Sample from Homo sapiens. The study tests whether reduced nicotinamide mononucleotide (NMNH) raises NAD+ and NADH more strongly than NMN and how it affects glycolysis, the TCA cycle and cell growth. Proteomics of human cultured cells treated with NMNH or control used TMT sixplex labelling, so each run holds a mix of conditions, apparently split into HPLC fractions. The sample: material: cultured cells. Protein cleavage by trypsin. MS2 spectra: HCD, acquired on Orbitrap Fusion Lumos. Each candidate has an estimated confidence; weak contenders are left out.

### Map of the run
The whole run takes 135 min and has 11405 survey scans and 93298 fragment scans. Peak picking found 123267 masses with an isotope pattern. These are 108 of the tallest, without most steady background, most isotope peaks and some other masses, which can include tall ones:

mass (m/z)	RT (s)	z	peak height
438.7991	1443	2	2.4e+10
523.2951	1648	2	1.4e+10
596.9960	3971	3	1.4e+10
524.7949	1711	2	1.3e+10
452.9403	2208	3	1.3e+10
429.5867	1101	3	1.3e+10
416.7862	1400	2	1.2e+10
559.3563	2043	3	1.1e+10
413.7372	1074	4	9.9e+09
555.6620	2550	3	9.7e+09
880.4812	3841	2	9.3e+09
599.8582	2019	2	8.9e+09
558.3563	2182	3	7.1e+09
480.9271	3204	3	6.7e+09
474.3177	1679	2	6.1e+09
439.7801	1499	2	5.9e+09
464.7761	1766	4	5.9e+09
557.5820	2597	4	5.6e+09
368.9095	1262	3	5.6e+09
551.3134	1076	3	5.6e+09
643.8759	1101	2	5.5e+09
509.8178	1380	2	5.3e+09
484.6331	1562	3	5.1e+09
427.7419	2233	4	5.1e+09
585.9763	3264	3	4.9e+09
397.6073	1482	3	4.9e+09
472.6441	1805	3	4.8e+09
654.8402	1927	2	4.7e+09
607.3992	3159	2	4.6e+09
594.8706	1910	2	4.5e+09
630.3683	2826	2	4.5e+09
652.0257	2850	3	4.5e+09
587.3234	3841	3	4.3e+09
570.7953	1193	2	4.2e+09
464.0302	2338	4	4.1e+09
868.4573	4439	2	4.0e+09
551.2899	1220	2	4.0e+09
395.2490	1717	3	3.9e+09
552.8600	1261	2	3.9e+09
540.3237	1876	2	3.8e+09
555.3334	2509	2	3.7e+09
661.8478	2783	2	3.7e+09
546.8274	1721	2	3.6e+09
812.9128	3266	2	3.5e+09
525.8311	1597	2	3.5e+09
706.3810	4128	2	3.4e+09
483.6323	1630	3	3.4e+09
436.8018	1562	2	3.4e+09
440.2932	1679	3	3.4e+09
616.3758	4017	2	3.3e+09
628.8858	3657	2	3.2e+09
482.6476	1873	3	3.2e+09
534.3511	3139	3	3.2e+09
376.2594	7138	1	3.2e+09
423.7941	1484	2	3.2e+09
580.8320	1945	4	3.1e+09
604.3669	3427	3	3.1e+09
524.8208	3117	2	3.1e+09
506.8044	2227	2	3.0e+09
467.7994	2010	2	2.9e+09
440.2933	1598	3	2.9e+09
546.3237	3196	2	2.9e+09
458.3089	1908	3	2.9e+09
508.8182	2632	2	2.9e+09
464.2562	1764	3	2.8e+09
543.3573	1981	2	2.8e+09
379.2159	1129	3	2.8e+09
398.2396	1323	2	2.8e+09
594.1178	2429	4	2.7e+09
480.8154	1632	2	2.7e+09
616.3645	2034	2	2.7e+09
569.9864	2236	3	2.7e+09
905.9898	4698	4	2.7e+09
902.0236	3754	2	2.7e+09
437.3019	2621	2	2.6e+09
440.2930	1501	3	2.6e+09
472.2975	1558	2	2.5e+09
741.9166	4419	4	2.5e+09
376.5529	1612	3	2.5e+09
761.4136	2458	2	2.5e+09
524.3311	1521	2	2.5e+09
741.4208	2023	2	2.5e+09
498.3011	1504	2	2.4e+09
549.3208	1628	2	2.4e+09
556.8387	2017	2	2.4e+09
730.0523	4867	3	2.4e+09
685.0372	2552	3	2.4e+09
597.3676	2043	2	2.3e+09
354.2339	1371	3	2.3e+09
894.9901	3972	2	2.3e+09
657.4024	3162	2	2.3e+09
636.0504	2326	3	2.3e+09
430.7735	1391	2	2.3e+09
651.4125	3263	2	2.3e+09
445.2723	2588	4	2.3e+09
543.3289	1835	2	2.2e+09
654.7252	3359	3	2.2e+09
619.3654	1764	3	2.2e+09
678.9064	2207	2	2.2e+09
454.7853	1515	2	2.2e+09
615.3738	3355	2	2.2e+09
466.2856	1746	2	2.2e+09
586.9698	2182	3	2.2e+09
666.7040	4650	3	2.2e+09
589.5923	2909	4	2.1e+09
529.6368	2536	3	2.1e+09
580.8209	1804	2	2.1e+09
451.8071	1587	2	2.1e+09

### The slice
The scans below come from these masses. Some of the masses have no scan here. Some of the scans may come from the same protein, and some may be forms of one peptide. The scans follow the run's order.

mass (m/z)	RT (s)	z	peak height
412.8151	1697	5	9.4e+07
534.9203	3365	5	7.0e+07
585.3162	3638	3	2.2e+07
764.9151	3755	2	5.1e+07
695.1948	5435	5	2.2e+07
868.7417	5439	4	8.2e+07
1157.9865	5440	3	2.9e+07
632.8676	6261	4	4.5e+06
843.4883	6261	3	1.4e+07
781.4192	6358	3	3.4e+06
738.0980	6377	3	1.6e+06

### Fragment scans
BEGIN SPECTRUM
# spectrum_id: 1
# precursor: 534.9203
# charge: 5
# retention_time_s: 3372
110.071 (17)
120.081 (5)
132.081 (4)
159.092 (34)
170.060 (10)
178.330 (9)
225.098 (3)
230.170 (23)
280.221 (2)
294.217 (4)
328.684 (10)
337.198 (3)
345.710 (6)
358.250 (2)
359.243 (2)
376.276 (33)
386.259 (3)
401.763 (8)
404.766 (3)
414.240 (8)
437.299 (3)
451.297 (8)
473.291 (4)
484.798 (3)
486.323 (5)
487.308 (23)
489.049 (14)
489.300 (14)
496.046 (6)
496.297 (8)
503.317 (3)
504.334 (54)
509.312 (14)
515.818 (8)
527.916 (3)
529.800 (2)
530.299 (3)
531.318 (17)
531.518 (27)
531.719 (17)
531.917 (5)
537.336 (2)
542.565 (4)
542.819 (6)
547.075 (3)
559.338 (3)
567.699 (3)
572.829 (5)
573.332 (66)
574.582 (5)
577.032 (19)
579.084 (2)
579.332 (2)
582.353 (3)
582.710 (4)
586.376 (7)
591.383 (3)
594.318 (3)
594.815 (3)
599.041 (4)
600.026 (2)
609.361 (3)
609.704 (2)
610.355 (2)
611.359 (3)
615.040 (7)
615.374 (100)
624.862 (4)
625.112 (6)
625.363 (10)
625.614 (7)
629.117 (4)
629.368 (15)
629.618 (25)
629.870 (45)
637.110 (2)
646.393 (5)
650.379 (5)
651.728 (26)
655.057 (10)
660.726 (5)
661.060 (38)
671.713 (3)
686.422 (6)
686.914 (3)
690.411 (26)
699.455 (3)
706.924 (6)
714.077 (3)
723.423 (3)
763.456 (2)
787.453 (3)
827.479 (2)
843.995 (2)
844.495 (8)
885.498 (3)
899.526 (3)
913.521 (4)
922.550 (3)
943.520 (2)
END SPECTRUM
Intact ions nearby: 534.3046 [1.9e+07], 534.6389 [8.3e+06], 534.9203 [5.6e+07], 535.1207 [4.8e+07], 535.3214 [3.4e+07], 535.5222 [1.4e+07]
Best hit: [TMT6plex]-K[TMT6plex]QSVEDILK[TMT6plex]DHWQK[TMT6plex] (prob. 0.99)
Source protein: Phosphoglucomutase-1 (PGM1, P36871)
Fragment ions: 110.071 -> imm H; 159.092 -> imm W; 230.170 -> tag ion; 294.217 -> b1++; 337.198 -> y3-NH3++; 345.710 -> y3++; 358.250 -> b2++; 376.276 -> y1+; 401.763 -> b3++; 414.240 -> y4++; 451.297 -> b4++; 473.291 -> K[TMT6plex]D internal; 486.323 -> y2-H2O+; 487.308 -> y2-NH3+; 504.334 -> y2+; 509.312 -> y8+++; 515.818 -> b5++; 531.318 -> prec-H2O^5; 531.518 -> prec-NH3^5; 531.719 -> prec-NH3^5 isotope; 531.917 -> prec-NH3^5 2nd isotope; 573.332 -> b6++; 577.032 -> b9+++; 586.376 -> LK[TMT6plex]D internal; 610.355 -> K[TMT6plex]DH internal; 615.374 -> b10+++; 629.870 -> b7++; 650.379 -> y6++; 661.060 -> b11+++; 686.422 -> b8++; 690.411 -> y3+; 699.455 -> DILK[TMT6plex] internal; 706.924 -> y7++; 827.479 -> y4+; 885.498 -> y10++; 922.550 -> b10++

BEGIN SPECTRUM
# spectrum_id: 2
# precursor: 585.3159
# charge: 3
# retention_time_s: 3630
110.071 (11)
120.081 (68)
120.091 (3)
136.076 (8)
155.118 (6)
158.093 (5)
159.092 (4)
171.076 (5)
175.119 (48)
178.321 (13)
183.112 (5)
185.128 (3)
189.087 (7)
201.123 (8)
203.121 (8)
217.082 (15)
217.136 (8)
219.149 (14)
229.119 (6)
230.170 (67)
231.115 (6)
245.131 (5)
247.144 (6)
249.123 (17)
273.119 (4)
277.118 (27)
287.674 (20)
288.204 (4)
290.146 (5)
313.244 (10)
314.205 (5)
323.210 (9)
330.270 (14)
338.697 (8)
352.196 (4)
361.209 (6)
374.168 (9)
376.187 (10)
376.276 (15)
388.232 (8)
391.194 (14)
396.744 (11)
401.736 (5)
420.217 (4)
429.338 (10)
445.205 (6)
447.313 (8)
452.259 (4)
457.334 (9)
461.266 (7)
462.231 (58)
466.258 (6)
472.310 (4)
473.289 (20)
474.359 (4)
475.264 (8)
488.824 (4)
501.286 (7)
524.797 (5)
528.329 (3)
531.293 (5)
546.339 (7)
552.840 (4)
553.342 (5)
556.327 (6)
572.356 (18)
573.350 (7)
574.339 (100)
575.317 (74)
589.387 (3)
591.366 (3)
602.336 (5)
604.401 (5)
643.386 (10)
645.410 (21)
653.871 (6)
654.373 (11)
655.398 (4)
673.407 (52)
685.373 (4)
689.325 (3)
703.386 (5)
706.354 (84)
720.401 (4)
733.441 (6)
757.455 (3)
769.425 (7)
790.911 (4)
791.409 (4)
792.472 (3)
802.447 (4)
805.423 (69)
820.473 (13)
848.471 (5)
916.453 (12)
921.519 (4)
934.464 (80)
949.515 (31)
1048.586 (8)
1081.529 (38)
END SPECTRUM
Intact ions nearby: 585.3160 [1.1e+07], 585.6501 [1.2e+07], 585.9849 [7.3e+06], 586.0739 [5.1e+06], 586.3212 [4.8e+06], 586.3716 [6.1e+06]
Best hit: TDK[TMT6plex]VFEVMLATDR (prob. 0.99)
Source protein: Protein-L-isoaspartate(D-aspartate) O-methyltransferase (PCMT1, P22061)
Fragment ions: 120.081 -> imm F; 158.093 -> y1-NH3+; 175.119 -> y1+; 185.128 -> LA internal; 189.087 -> a2+; 201.123 -> EV-CO internal; 203.121 -> VM-CO internal; 217.082 -> b2+; 217.136 -> ML-CO internal; 219.149 -> VF-CO internal; 229.119 -> EV internal; 230.170 -> tag ion; 231.115 -> VM internal; 245.131 -> ML internal; 247.144 -> VF internal; 249.123 -> FE-CO internal; 273.119 -> y2-NH3+; 277.118 -> FE internal; 287.674 -> b3++; 290.146 -> y2+; 374.168 -> y3-NH3+; 376.187 -> VFE internal; 391.194 -> y3+; 401.736 -> b5-H2O++; 429.338 -> K[TMT6plex]V-CO internal; 445.205 -> y4-NH3+; 457.334 -> K[TMT6plex]V internal; 462.231 -> y4+; 466.258 -> b6-H2O++; 473.289 -> DK[TMT6plex] internal; 475.264 -> b6++; 524.797 -> b7++; 546.339 -> a3+; 556.327 -> b3-H2O+; 572.356 -> DK[TMT6plex]V internal; 574.339 -> b3+; 575.317 -> y5+; 604.401 -> K[TMT6plex]VF internal; 645.410 -> a4+; 655.398 -> b4-H2O+; 673.407 -> b4+; 689.325 -> y6-NH3+; 706.354 -> y6+; 733.441 -> K[TMT6plex]VFE internal; 769.425 -> y11++; 805.423 -> y7+; 820.473 -> b5+; 916.453 -> y8-H2O+; 921.519 -> a6+; 934.464 -> y8+; 949.515 -> b6+; 1048.586 -> b7+; 1081.529 -> y9+

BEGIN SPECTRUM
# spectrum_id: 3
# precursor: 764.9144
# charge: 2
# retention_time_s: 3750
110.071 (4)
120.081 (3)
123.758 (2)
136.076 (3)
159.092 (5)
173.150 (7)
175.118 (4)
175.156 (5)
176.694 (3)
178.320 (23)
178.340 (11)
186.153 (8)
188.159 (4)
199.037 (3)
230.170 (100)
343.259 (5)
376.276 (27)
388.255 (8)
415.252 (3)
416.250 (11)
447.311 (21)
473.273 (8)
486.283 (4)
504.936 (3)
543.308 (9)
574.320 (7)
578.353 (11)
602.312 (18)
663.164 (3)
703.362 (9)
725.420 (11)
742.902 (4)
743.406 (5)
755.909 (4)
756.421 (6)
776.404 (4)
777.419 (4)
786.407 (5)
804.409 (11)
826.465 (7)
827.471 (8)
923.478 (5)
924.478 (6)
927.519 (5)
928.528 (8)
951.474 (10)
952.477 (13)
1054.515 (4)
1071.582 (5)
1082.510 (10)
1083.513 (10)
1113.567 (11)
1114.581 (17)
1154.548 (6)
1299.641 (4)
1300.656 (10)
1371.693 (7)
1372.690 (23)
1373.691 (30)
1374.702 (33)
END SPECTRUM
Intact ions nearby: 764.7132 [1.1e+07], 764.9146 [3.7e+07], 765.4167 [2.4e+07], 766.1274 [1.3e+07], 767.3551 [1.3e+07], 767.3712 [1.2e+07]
Best hit: [TMT6plex]-WGETTFMAK[TMT6plex] (prob. 0.99)
Source protein: Wings apart-like protein homolog (WAPL, Q7Z5K2)
Fragment ions: 120.081 -> imm F; 159.092 -> imm W; 230.170 -> tag ion; 376.276 -> y1+; 388.255 -> a1+; 416.250 -> b1+; 447.311 -> y2+; 473.273 -> b2+; 574.320 -> a3+; 578.353 -> y3+; 602.312 -> b3+; 703.362 -> b4+; 725.420 -> y4+; 755.909 -> prec-H2O++; 786.407 -> b5-H2O+; 804.409 -> b5+; 826.465 -> y5+; 923.478 -> a6+; 924.478 -> a6+ isotope; 927.519 -> y6+; 951.474 -> b6+; 1054.515 -> a7+; 1082.510 -> b7+; 1083.513 -> b7+ isotope; 1113.567 -> y8+

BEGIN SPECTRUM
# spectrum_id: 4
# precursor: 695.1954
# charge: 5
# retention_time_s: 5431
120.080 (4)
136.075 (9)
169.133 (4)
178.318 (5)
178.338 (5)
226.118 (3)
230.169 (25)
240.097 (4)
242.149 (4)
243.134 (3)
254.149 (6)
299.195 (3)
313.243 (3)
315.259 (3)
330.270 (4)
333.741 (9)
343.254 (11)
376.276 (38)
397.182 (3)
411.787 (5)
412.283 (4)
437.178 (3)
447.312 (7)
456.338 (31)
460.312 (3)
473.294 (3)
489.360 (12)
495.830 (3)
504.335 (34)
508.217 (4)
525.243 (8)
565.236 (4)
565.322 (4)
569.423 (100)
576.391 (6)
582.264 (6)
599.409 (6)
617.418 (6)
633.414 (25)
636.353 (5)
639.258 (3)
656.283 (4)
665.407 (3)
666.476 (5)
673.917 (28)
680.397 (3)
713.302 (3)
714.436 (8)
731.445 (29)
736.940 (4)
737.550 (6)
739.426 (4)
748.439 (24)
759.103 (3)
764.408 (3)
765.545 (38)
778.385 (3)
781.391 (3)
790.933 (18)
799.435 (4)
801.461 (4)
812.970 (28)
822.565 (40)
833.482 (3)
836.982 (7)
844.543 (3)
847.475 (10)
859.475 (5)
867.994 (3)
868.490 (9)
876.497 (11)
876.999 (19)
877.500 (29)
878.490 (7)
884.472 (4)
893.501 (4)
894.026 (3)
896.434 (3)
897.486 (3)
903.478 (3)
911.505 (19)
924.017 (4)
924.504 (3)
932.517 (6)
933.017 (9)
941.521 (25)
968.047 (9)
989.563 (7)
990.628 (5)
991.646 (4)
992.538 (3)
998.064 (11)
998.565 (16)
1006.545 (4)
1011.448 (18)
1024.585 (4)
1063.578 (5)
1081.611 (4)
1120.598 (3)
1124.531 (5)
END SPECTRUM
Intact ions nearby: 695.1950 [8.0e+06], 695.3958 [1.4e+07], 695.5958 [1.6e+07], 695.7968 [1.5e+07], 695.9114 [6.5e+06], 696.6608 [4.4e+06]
Best hit: [TMT6plex]-LILPVGPAGGNQMLEQYDK[TMT6plex]LQDGSIK[TMT6plex] (prob. 0.99)
Source protein: Protein-L-isoaspartate(D-aspartate) O-methyltransferase (PCMT1, P22061)
Fragment ions: 136.075 -> imm Y; 226.118 -> GPA internal; 230.169 -> tag ion; 242.149 -> LQ internal; 243.134 -> LE internal; 254.149 -> PVG internal; 315.259 -> a1+; 343.254 -> b1+; 376.276 -> y1+; 397.182 -> PAGGN internal; 456.338 -> b2+; 473.294 -> DK[TMT6plex] internal; 489.360 -> y2+; 525.243 -> PAGGNQ internal; 569.423 -> b3+; 576.391 -> y3+; 599.409 -> K[TMT6plex]LQ internal; 633.414 -> y4+; 636.353 -> YDK[TMT6plex] internal; 665.407 -> y8-NH3++; 666.476 -> b4+; 714.436 -> DK[TMT6plex]LQ internal; 737.550 -> a5+; 748.439 -> y5+; 765.545 -> b5+; 812.970 -> y10++; 822.565 -> b6+; 859.475 -> y6-NH3+; 867.994 -> y11-H2O++; 868.490 -> y11-NH3++; 876.497 -> y6+; 876.999 -> y11++; 877.500 -> y11++ isotope; 932.517 -> y12-H2O++; 933.017 -> y12-H2O++ isotope; 941.521 -> y12++; 998.064 -> y13++; 998.565 -> y13++ isotope; 1063.578 -> y14++
Probably mixed in: [TMT6plex]-SFTSEDDLVK[TMT6plex]LQILNLGAK[TMT6plex] (4+, m/z 695.41): 447.312 -> y2+; 504.335 -> y3+; 565.322 -> b3+; 617.418 -> y4+; 781.391 -> b5+; 844.543 -> y6+; 1011.448 -> b7+; 1124.531 -> b8+

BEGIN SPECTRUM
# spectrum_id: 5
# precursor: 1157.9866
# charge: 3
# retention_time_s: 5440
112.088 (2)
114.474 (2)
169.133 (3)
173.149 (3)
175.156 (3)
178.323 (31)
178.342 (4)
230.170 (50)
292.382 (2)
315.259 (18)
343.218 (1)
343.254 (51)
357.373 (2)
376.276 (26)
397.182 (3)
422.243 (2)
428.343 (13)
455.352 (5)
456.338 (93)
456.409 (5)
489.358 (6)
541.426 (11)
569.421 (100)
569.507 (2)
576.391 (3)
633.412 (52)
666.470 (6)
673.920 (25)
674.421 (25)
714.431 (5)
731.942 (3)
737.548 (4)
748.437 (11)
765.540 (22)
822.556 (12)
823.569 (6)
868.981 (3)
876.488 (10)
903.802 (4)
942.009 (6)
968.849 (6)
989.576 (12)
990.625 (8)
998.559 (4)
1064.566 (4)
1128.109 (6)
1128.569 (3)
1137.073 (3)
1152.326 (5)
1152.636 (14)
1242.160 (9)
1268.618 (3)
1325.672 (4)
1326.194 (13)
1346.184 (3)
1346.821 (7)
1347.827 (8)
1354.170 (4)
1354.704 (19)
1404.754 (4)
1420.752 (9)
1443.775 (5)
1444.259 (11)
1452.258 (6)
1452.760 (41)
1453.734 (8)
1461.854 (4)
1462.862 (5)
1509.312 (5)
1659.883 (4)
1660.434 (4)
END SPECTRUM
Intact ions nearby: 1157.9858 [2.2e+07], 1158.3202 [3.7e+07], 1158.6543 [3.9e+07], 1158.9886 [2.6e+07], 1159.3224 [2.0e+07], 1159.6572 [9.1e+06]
Same neutral mass as scan 4, at another charge and at about the same time. Shared peaks include scan 4's b5+, b6+, y1+, y2+, y3+, y4+, y5+ and y6+.
Best hit: [TMT6plex]-LILPVGPAGGNQMLEQYDK[TMT6plex]LQDGSIK[TMT6plex] (prob. 0.99)
Source protein: Protein-L-isoaspartate(D-aspartate) O-methyltransferase (PCMT1, P22061)
Fragment ions: 230.170 -> tag ion; 315.259 -> a1+; 343.254 -> b1+; 376.276 -> y1+; 397.182 -> PAGGN internal; 428.343 -> a2+; 456.338 -> b2+; 489.358 -> y2+; 541.426 -> a3+; 569.421 -> b3+; 576.391 -> y3+; 633.412 -> y4+; 666.470 -> b4+; 673.920 -> y8++; 674.421 -> y8++ isotope; 714.431 -> DK[TMT6plex]LQ internal; 737.548 -> a5+; 748.437 -> y5+; 765.540 -> b5+; 822.556 -> b6+; 876.488 -> y6+; 989.576 -> y7+; 1152.326 -> prec-NH3+++; 1346.821 -> b12+; 1347.827 -> b12+ isotope; 1443.775 -> y23-NH3++; 1452.258 -> y23++; 1461.854 -> y9+; 1462.862 -> y9+ isotope

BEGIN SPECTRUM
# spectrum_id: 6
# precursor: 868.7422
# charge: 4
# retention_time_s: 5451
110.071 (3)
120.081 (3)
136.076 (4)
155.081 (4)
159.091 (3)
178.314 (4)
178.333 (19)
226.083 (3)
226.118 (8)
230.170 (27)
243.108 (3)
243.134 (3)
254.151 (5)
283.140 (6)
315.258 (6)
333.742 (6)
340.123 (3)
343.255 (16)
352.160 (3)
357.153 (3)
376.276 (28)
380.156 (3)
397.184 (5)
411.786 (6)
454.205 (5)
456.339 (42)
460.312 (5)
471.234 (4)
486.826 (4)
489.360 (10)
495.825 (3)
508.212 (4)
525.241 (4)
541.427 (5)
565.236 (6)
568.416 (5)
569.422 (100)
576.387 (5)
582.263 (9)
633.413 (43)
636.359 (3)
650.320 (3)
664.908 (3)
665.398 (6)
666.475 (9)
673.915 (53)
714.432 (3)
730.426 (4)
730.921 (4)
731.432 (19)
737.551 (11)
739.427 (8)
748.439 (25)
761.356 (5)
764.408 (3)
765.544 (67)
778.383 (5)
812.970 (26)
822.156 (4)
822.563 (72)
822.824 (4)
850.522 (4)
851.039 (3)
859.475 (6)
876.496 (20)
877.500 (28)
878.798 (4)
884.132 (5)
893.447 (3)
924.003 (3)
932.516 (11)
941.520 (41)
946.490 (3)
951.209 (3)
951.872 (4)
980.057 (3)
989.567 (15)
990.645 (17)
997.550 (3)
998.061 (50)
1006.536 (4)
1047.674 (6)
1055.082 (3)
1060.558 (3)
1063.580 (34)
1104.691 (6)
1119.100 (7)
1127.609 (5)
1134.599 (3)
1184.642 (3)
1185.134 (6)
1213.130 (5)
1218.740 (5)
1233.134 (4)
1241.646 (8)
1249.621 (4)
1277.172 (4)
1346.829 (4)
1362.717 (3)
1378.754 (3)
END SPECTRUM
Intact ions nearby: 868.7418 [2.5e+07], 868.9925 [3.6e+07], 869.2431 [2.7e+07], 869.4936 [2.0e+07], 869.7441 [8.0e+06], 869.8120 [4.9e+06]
The same neutral mass as scan 4, in a different charge state and at about the same time. Recurring here: scan 4's y3+, y4+, y5+, y6+, y10++, y12++, y13++ and y14++.
Best hit: [TMT6plex]-LILPVGPAGGNQMLEQYDK[TMT6plex]LQDGSIK[TMT6plex] (prob. 0.99)
Source protein: Protein-L-isoaspartate(D-aspartate) O-methyltransferase (PCMT1, P22061)
Fragment ions: 136.076 -> imm Y; 155.081 -> GP internal; 226.118 -> GPA internal; 230.170 -> tag ion; 243.108 -> NQ internal; 243.134 -> LE internal; 254.151 -> PVG internal; 283.140 -> GPAG internal; 315.258 -> a1+; 343.255 -> b1+; 357.153 -> GGNQ internal; 376.276 -> y1+; 397.184 -> PAGGN internal; 456.339 -> b2+; 489.360 -> y2+; 525.241 -> PAGGNQ internal; 541.427 -> a3+; 569.422 -> b3+; 576.387 -> y3+; 633.413 -> y4+; 636.359 -> YDK[TMT6plex] internal; 664.908 -> y8-H2O++; 666.475 -> b4+; 673.915 -> y8++; 714.432 -> DK[TMT6plex]LQ internal; 730.426 -> y5-H2O+; 731.432 -> y9++; 737.551 -> a5+; 748.439 -> y5+; 764.408 -> QYDK[TMT6plex] internal; 765.544 -> b5+; 812.970 -> y10++; 822.563 -> b6+; 859.475 -> y6-NH3+; 876.496 -> y6+; 884.132 -> y20+++; 932.516 -> y12-H2O++; 941.520 -> y12++; 990.645 -> b8+; 998.061 -> y13++; 1047.674 -> b9+; 1063.580 -> y14++; 1104.691 -> b10+; 1119.100 -> y15-NH3++; 1127.609 -> y15++; 1184.642 -> y16++; 1185.134 -> y16++ isotope; 1213.130 -> y17++; 1218.740 -> b11+; 1233.134 -> y18-NH3++; 1241.646 -> y18++; 1277.172 -> y19++; 1346.829 -> y8+

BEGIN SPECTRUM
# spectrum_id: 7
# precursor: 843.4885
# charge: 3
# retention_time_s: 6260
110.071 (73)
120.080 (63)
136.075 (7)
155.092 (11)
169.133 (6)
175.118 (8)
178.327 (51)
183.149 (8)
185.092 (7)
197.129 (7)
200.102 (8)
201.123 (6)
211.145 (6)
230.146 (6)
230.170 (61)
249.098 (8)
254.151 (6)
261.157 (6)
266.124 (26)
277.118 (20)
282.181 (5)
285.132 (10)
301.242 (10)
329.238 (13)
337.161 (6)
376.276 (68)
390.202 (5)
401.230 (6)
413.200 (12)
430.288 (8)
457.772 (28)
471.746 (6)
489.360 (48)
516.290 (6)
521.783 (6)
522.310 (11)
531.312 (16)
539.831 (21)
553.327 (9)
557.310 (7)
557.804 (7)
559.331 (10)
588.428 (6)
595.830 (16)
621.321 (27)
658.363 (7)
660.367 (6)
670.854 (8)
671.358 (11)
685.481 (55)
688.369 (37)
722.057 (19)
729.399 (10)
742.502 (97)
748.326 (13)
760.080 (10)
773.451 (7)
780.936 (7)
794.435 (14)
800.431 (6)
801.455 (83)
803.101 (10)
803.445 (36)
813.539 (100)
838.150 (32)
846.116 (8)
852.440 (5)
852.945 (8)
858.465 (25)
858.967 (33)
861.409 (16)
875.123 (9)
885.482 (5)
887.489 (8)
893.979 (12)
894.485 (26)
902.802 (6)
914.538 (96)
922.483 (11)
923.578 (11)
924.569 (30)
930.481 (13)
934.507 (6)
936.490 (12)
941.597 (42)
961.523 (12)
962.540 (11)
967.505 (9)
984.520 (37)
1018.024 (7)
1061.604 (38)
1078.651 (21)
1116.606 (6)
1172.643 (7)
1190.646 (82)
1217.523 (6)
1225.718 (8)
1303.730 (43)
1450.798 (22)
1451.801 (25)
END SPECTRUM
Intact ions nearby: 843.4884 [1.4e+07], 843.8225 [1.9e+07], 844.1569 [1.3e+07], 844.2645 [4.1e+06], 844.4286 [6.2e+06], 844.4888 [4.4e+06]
Best hit: [TMT6plex]-VTEELLFELFHQAGPVIK[TMT6plex] (prob. 0.99)
Source protein: RNA-binding protein 7 (RBM7, Q9Y580)
Fragment ions: 110.071 -> imm H; 120.080 -> imm F; 169.133 -> PV-CO internal; 197.129 -> PV internal; 200.102 -> QA internal; 230.170 -> tag ion; 254.151 -> GPV internal; 261.157 -> LF internal; 266.124 -> HQ internal; 277.118 -> FE internal; 285.132 -> FH internal; 301.242 -> a1+; 329.238 -> b1+; 337.161 -> HQA internal; 376.276 -> y1+; 390.202 -> LFE internal; 430.288 -> b2+; 489.360 -> y2+; 531.312 -> y8-NH3++; 539.831 -> y8++; 559.331 -> b3+; 588.428 -> y3+; 685.481 -> y4+; 688.369 -> b4+; 742.502 -> y5+; 794.435 -> b11++; 801.455 -> b5+; 813.539 -> y6+; 858.465 -> b12++; 858.967 -> b12++ isotope; 893.979 -> b13++; 914.538 -> b6+; 922.483 -> b14++; 924.569 -> y7-NH3+; 941.597 -> y7+; 1061.604 -> b7+; 1078.651 -> y8+; 1172.643 -> b8-H2O+; 1190.646 -> b8+; 1225.718 -> y9+; 1303.730 -> b9+; 1450.798 -> b10+; 1451.801 -> b10+ isotope

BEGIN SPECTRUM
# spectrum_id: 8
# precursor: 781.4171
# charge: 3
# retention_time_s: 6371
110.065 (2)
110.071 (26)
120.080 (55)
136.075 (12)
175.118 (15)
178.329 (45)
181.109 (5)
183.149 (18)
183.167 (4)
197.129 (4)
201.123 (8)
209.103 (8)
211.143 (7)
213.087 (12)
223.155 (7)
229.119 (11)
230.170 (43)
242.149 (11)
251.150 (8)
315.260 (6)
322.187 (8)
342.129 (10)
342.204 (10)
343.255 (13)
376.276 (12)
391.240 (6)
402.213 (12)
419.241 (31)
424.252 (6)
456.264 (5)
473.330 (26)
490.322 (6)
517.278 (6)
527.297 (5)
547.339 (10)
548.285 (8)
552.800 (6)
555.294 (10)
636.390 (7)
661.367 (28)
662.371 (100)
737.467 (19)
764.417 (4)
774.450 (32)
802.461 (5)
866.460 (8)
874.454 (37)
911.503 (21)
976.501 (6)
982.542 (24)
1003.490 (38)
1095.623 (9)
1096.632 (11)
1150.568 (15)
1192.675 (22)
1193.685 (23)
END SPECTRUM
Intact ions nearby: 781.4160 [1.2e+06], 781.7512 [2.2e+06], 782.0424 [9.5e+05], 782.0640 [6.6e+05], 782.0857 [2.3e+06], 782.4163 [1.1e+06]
Best hit: [TMT6plex]-LFGDPDEFPLAHLLEPFR (prob. 0.99)
Source protein: Programmed cell death protein 7 (PDCD7, Q8N8D1)
Fragment ions: 110.071 -> imm H; 120.080 -> imm F; 175.118 -> y1+; 181.109 -> AH-CO internal; 183.149 -> PL-CO internal; 209.103 -> AH internal; 211.143 -> PL internal; 213.087 -> DP internal; 223.155 -> HL-CO internal; 230.170 -> tag ion; 251.150 -> HL internal; 315.260 -> a1+; 322.187 -> y2+; 342.129 -> PDE internal; 343.255 -> b1+; 402.213 -> y3-NH3+; 419.241 -> y3+; 456.264 -> y7++; 490.322 -> b2+; 547.339 -> b3+; 548.285 -> y4+; 661.367 -> y5+; 662.371 -> b4+; 774.450 -> y6+; 874.454 -> b6+; 911.503 -> y7+; 982.542 -> y8+; 1003.490 -> b7+; 1095.623 -> y9+; 1096.632 -> y9+ isotope; 1150.568 -> b8+; 1192.675 -> y10+; 1193.685 -> y10+ isotope

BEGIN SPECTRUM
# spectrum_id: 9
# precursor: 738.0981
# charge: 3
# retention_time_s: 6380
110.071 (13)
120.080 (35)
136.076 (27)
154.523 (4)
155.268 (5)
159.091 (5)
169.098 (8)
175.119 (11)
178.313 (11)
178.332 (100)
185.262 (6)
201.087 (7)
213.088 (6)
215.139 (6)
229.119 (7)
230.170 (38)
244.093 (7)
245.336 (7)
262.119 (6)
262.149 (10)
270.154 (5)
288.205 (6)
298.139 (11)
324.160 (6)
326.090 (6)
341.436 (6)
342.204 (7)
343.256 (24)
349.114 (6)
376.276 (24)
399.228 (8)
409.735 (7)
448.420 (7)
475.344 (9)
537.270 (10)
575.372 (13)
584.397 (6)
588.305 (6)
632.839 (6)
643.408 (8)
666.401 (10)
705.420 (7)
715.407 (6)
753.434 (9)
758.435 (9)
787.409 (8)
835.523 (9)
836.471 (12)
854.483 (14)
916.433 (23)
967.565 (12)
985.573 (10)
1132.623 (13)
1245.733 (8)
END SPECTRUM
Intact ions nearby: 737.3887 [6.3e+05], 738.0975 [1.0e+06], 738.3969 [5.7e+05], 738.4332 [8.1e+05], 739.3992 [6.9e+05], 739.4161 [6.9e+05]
Best hit: [TMT6plex]-IPPESTLIFNIDLLEIR (prob. 0.99)
Source protein: Peptidyl-prolyl cis-trans isomerase FKBP14 (FKBP14, Q9NWM8)
Fragment ions: 120.080 -> imm F; 175.119 -> y1+; 230.170 -> tag ion; 288.205 -> y2+; 342.204 -> IDL internal; 343.256 -> b1+; 399.228 -> y3-H2O+; 643.408 -> y5+; 666.401 -> b4+; 753.434 -> b5+; 758.435 -> y6+; 836.471 -> b6-H2O+; 854.483 -> b6+; 967.565 -> b7+; 985.573 -> y8+; 1132.623 -> y9+; 1245.733 -> y10+

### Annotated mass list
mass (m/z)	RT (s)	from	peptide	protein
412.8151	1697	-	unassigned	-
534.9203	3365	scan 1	[TMT6plex]-K[TMT6plex]QSVEDILK[TMT6plex]DHWQK[TMT6plex]	PGM1
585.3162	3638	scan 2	TDK[TMT6plex]VFEVMLATDR	PCMT1
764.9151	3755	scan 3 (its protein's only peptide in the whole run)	[TMT6plex]-WGETTFMAK[TMT6plex]	WAPL (rests on one peptide)
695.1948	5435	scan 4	[TMT6plex]-LILPVGPAGGNQMLEQYDK[TMT6plex]LQDGSIK[TMT6plex]	PCMT1
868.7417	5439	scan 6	[TMT6plex]-LILPVGPAGGNQMLEQYDK[TMT6plex]LQDGSIK[TMT6plex]	PCMT1
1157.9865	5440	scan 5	[TMT6plex]-LILPVGPAGGNQMLEQYDK[TMT6plex]LQDGSIK[TMT6plex]	PCMT1
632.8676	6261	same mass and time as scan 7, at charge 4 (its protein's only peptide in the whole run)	[TMT6plex]-VTEELLFELFHQAGPVIK[TMT6plex]	RBM7 (rests on one peptide)
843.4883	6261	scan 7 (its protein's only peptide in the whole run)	[TMT6plex]-VTEELLFELFHQAGPVIK[TMT6plex]	RBM7 (rests on one peptide)
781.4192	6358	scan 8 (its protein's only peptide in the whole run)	[TMT6plex]-LFGDPDEFPLAHLLEPFR	PDCD7 (rests on one peptide)
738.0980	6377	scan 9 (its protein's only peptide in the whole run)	[TMT6plex]-IPPESTLIFNIDLLEIR	FKBP14 (rests on one peptide)

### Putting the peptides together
- Scans 2, 4, 5 and 6: 2 peptides of Protein-L-isoaspartate(D-aspartate) O-methyltransferase (PCMT1, P22061). These scans cover residues 25-37 and 179-204 of its 227 residues.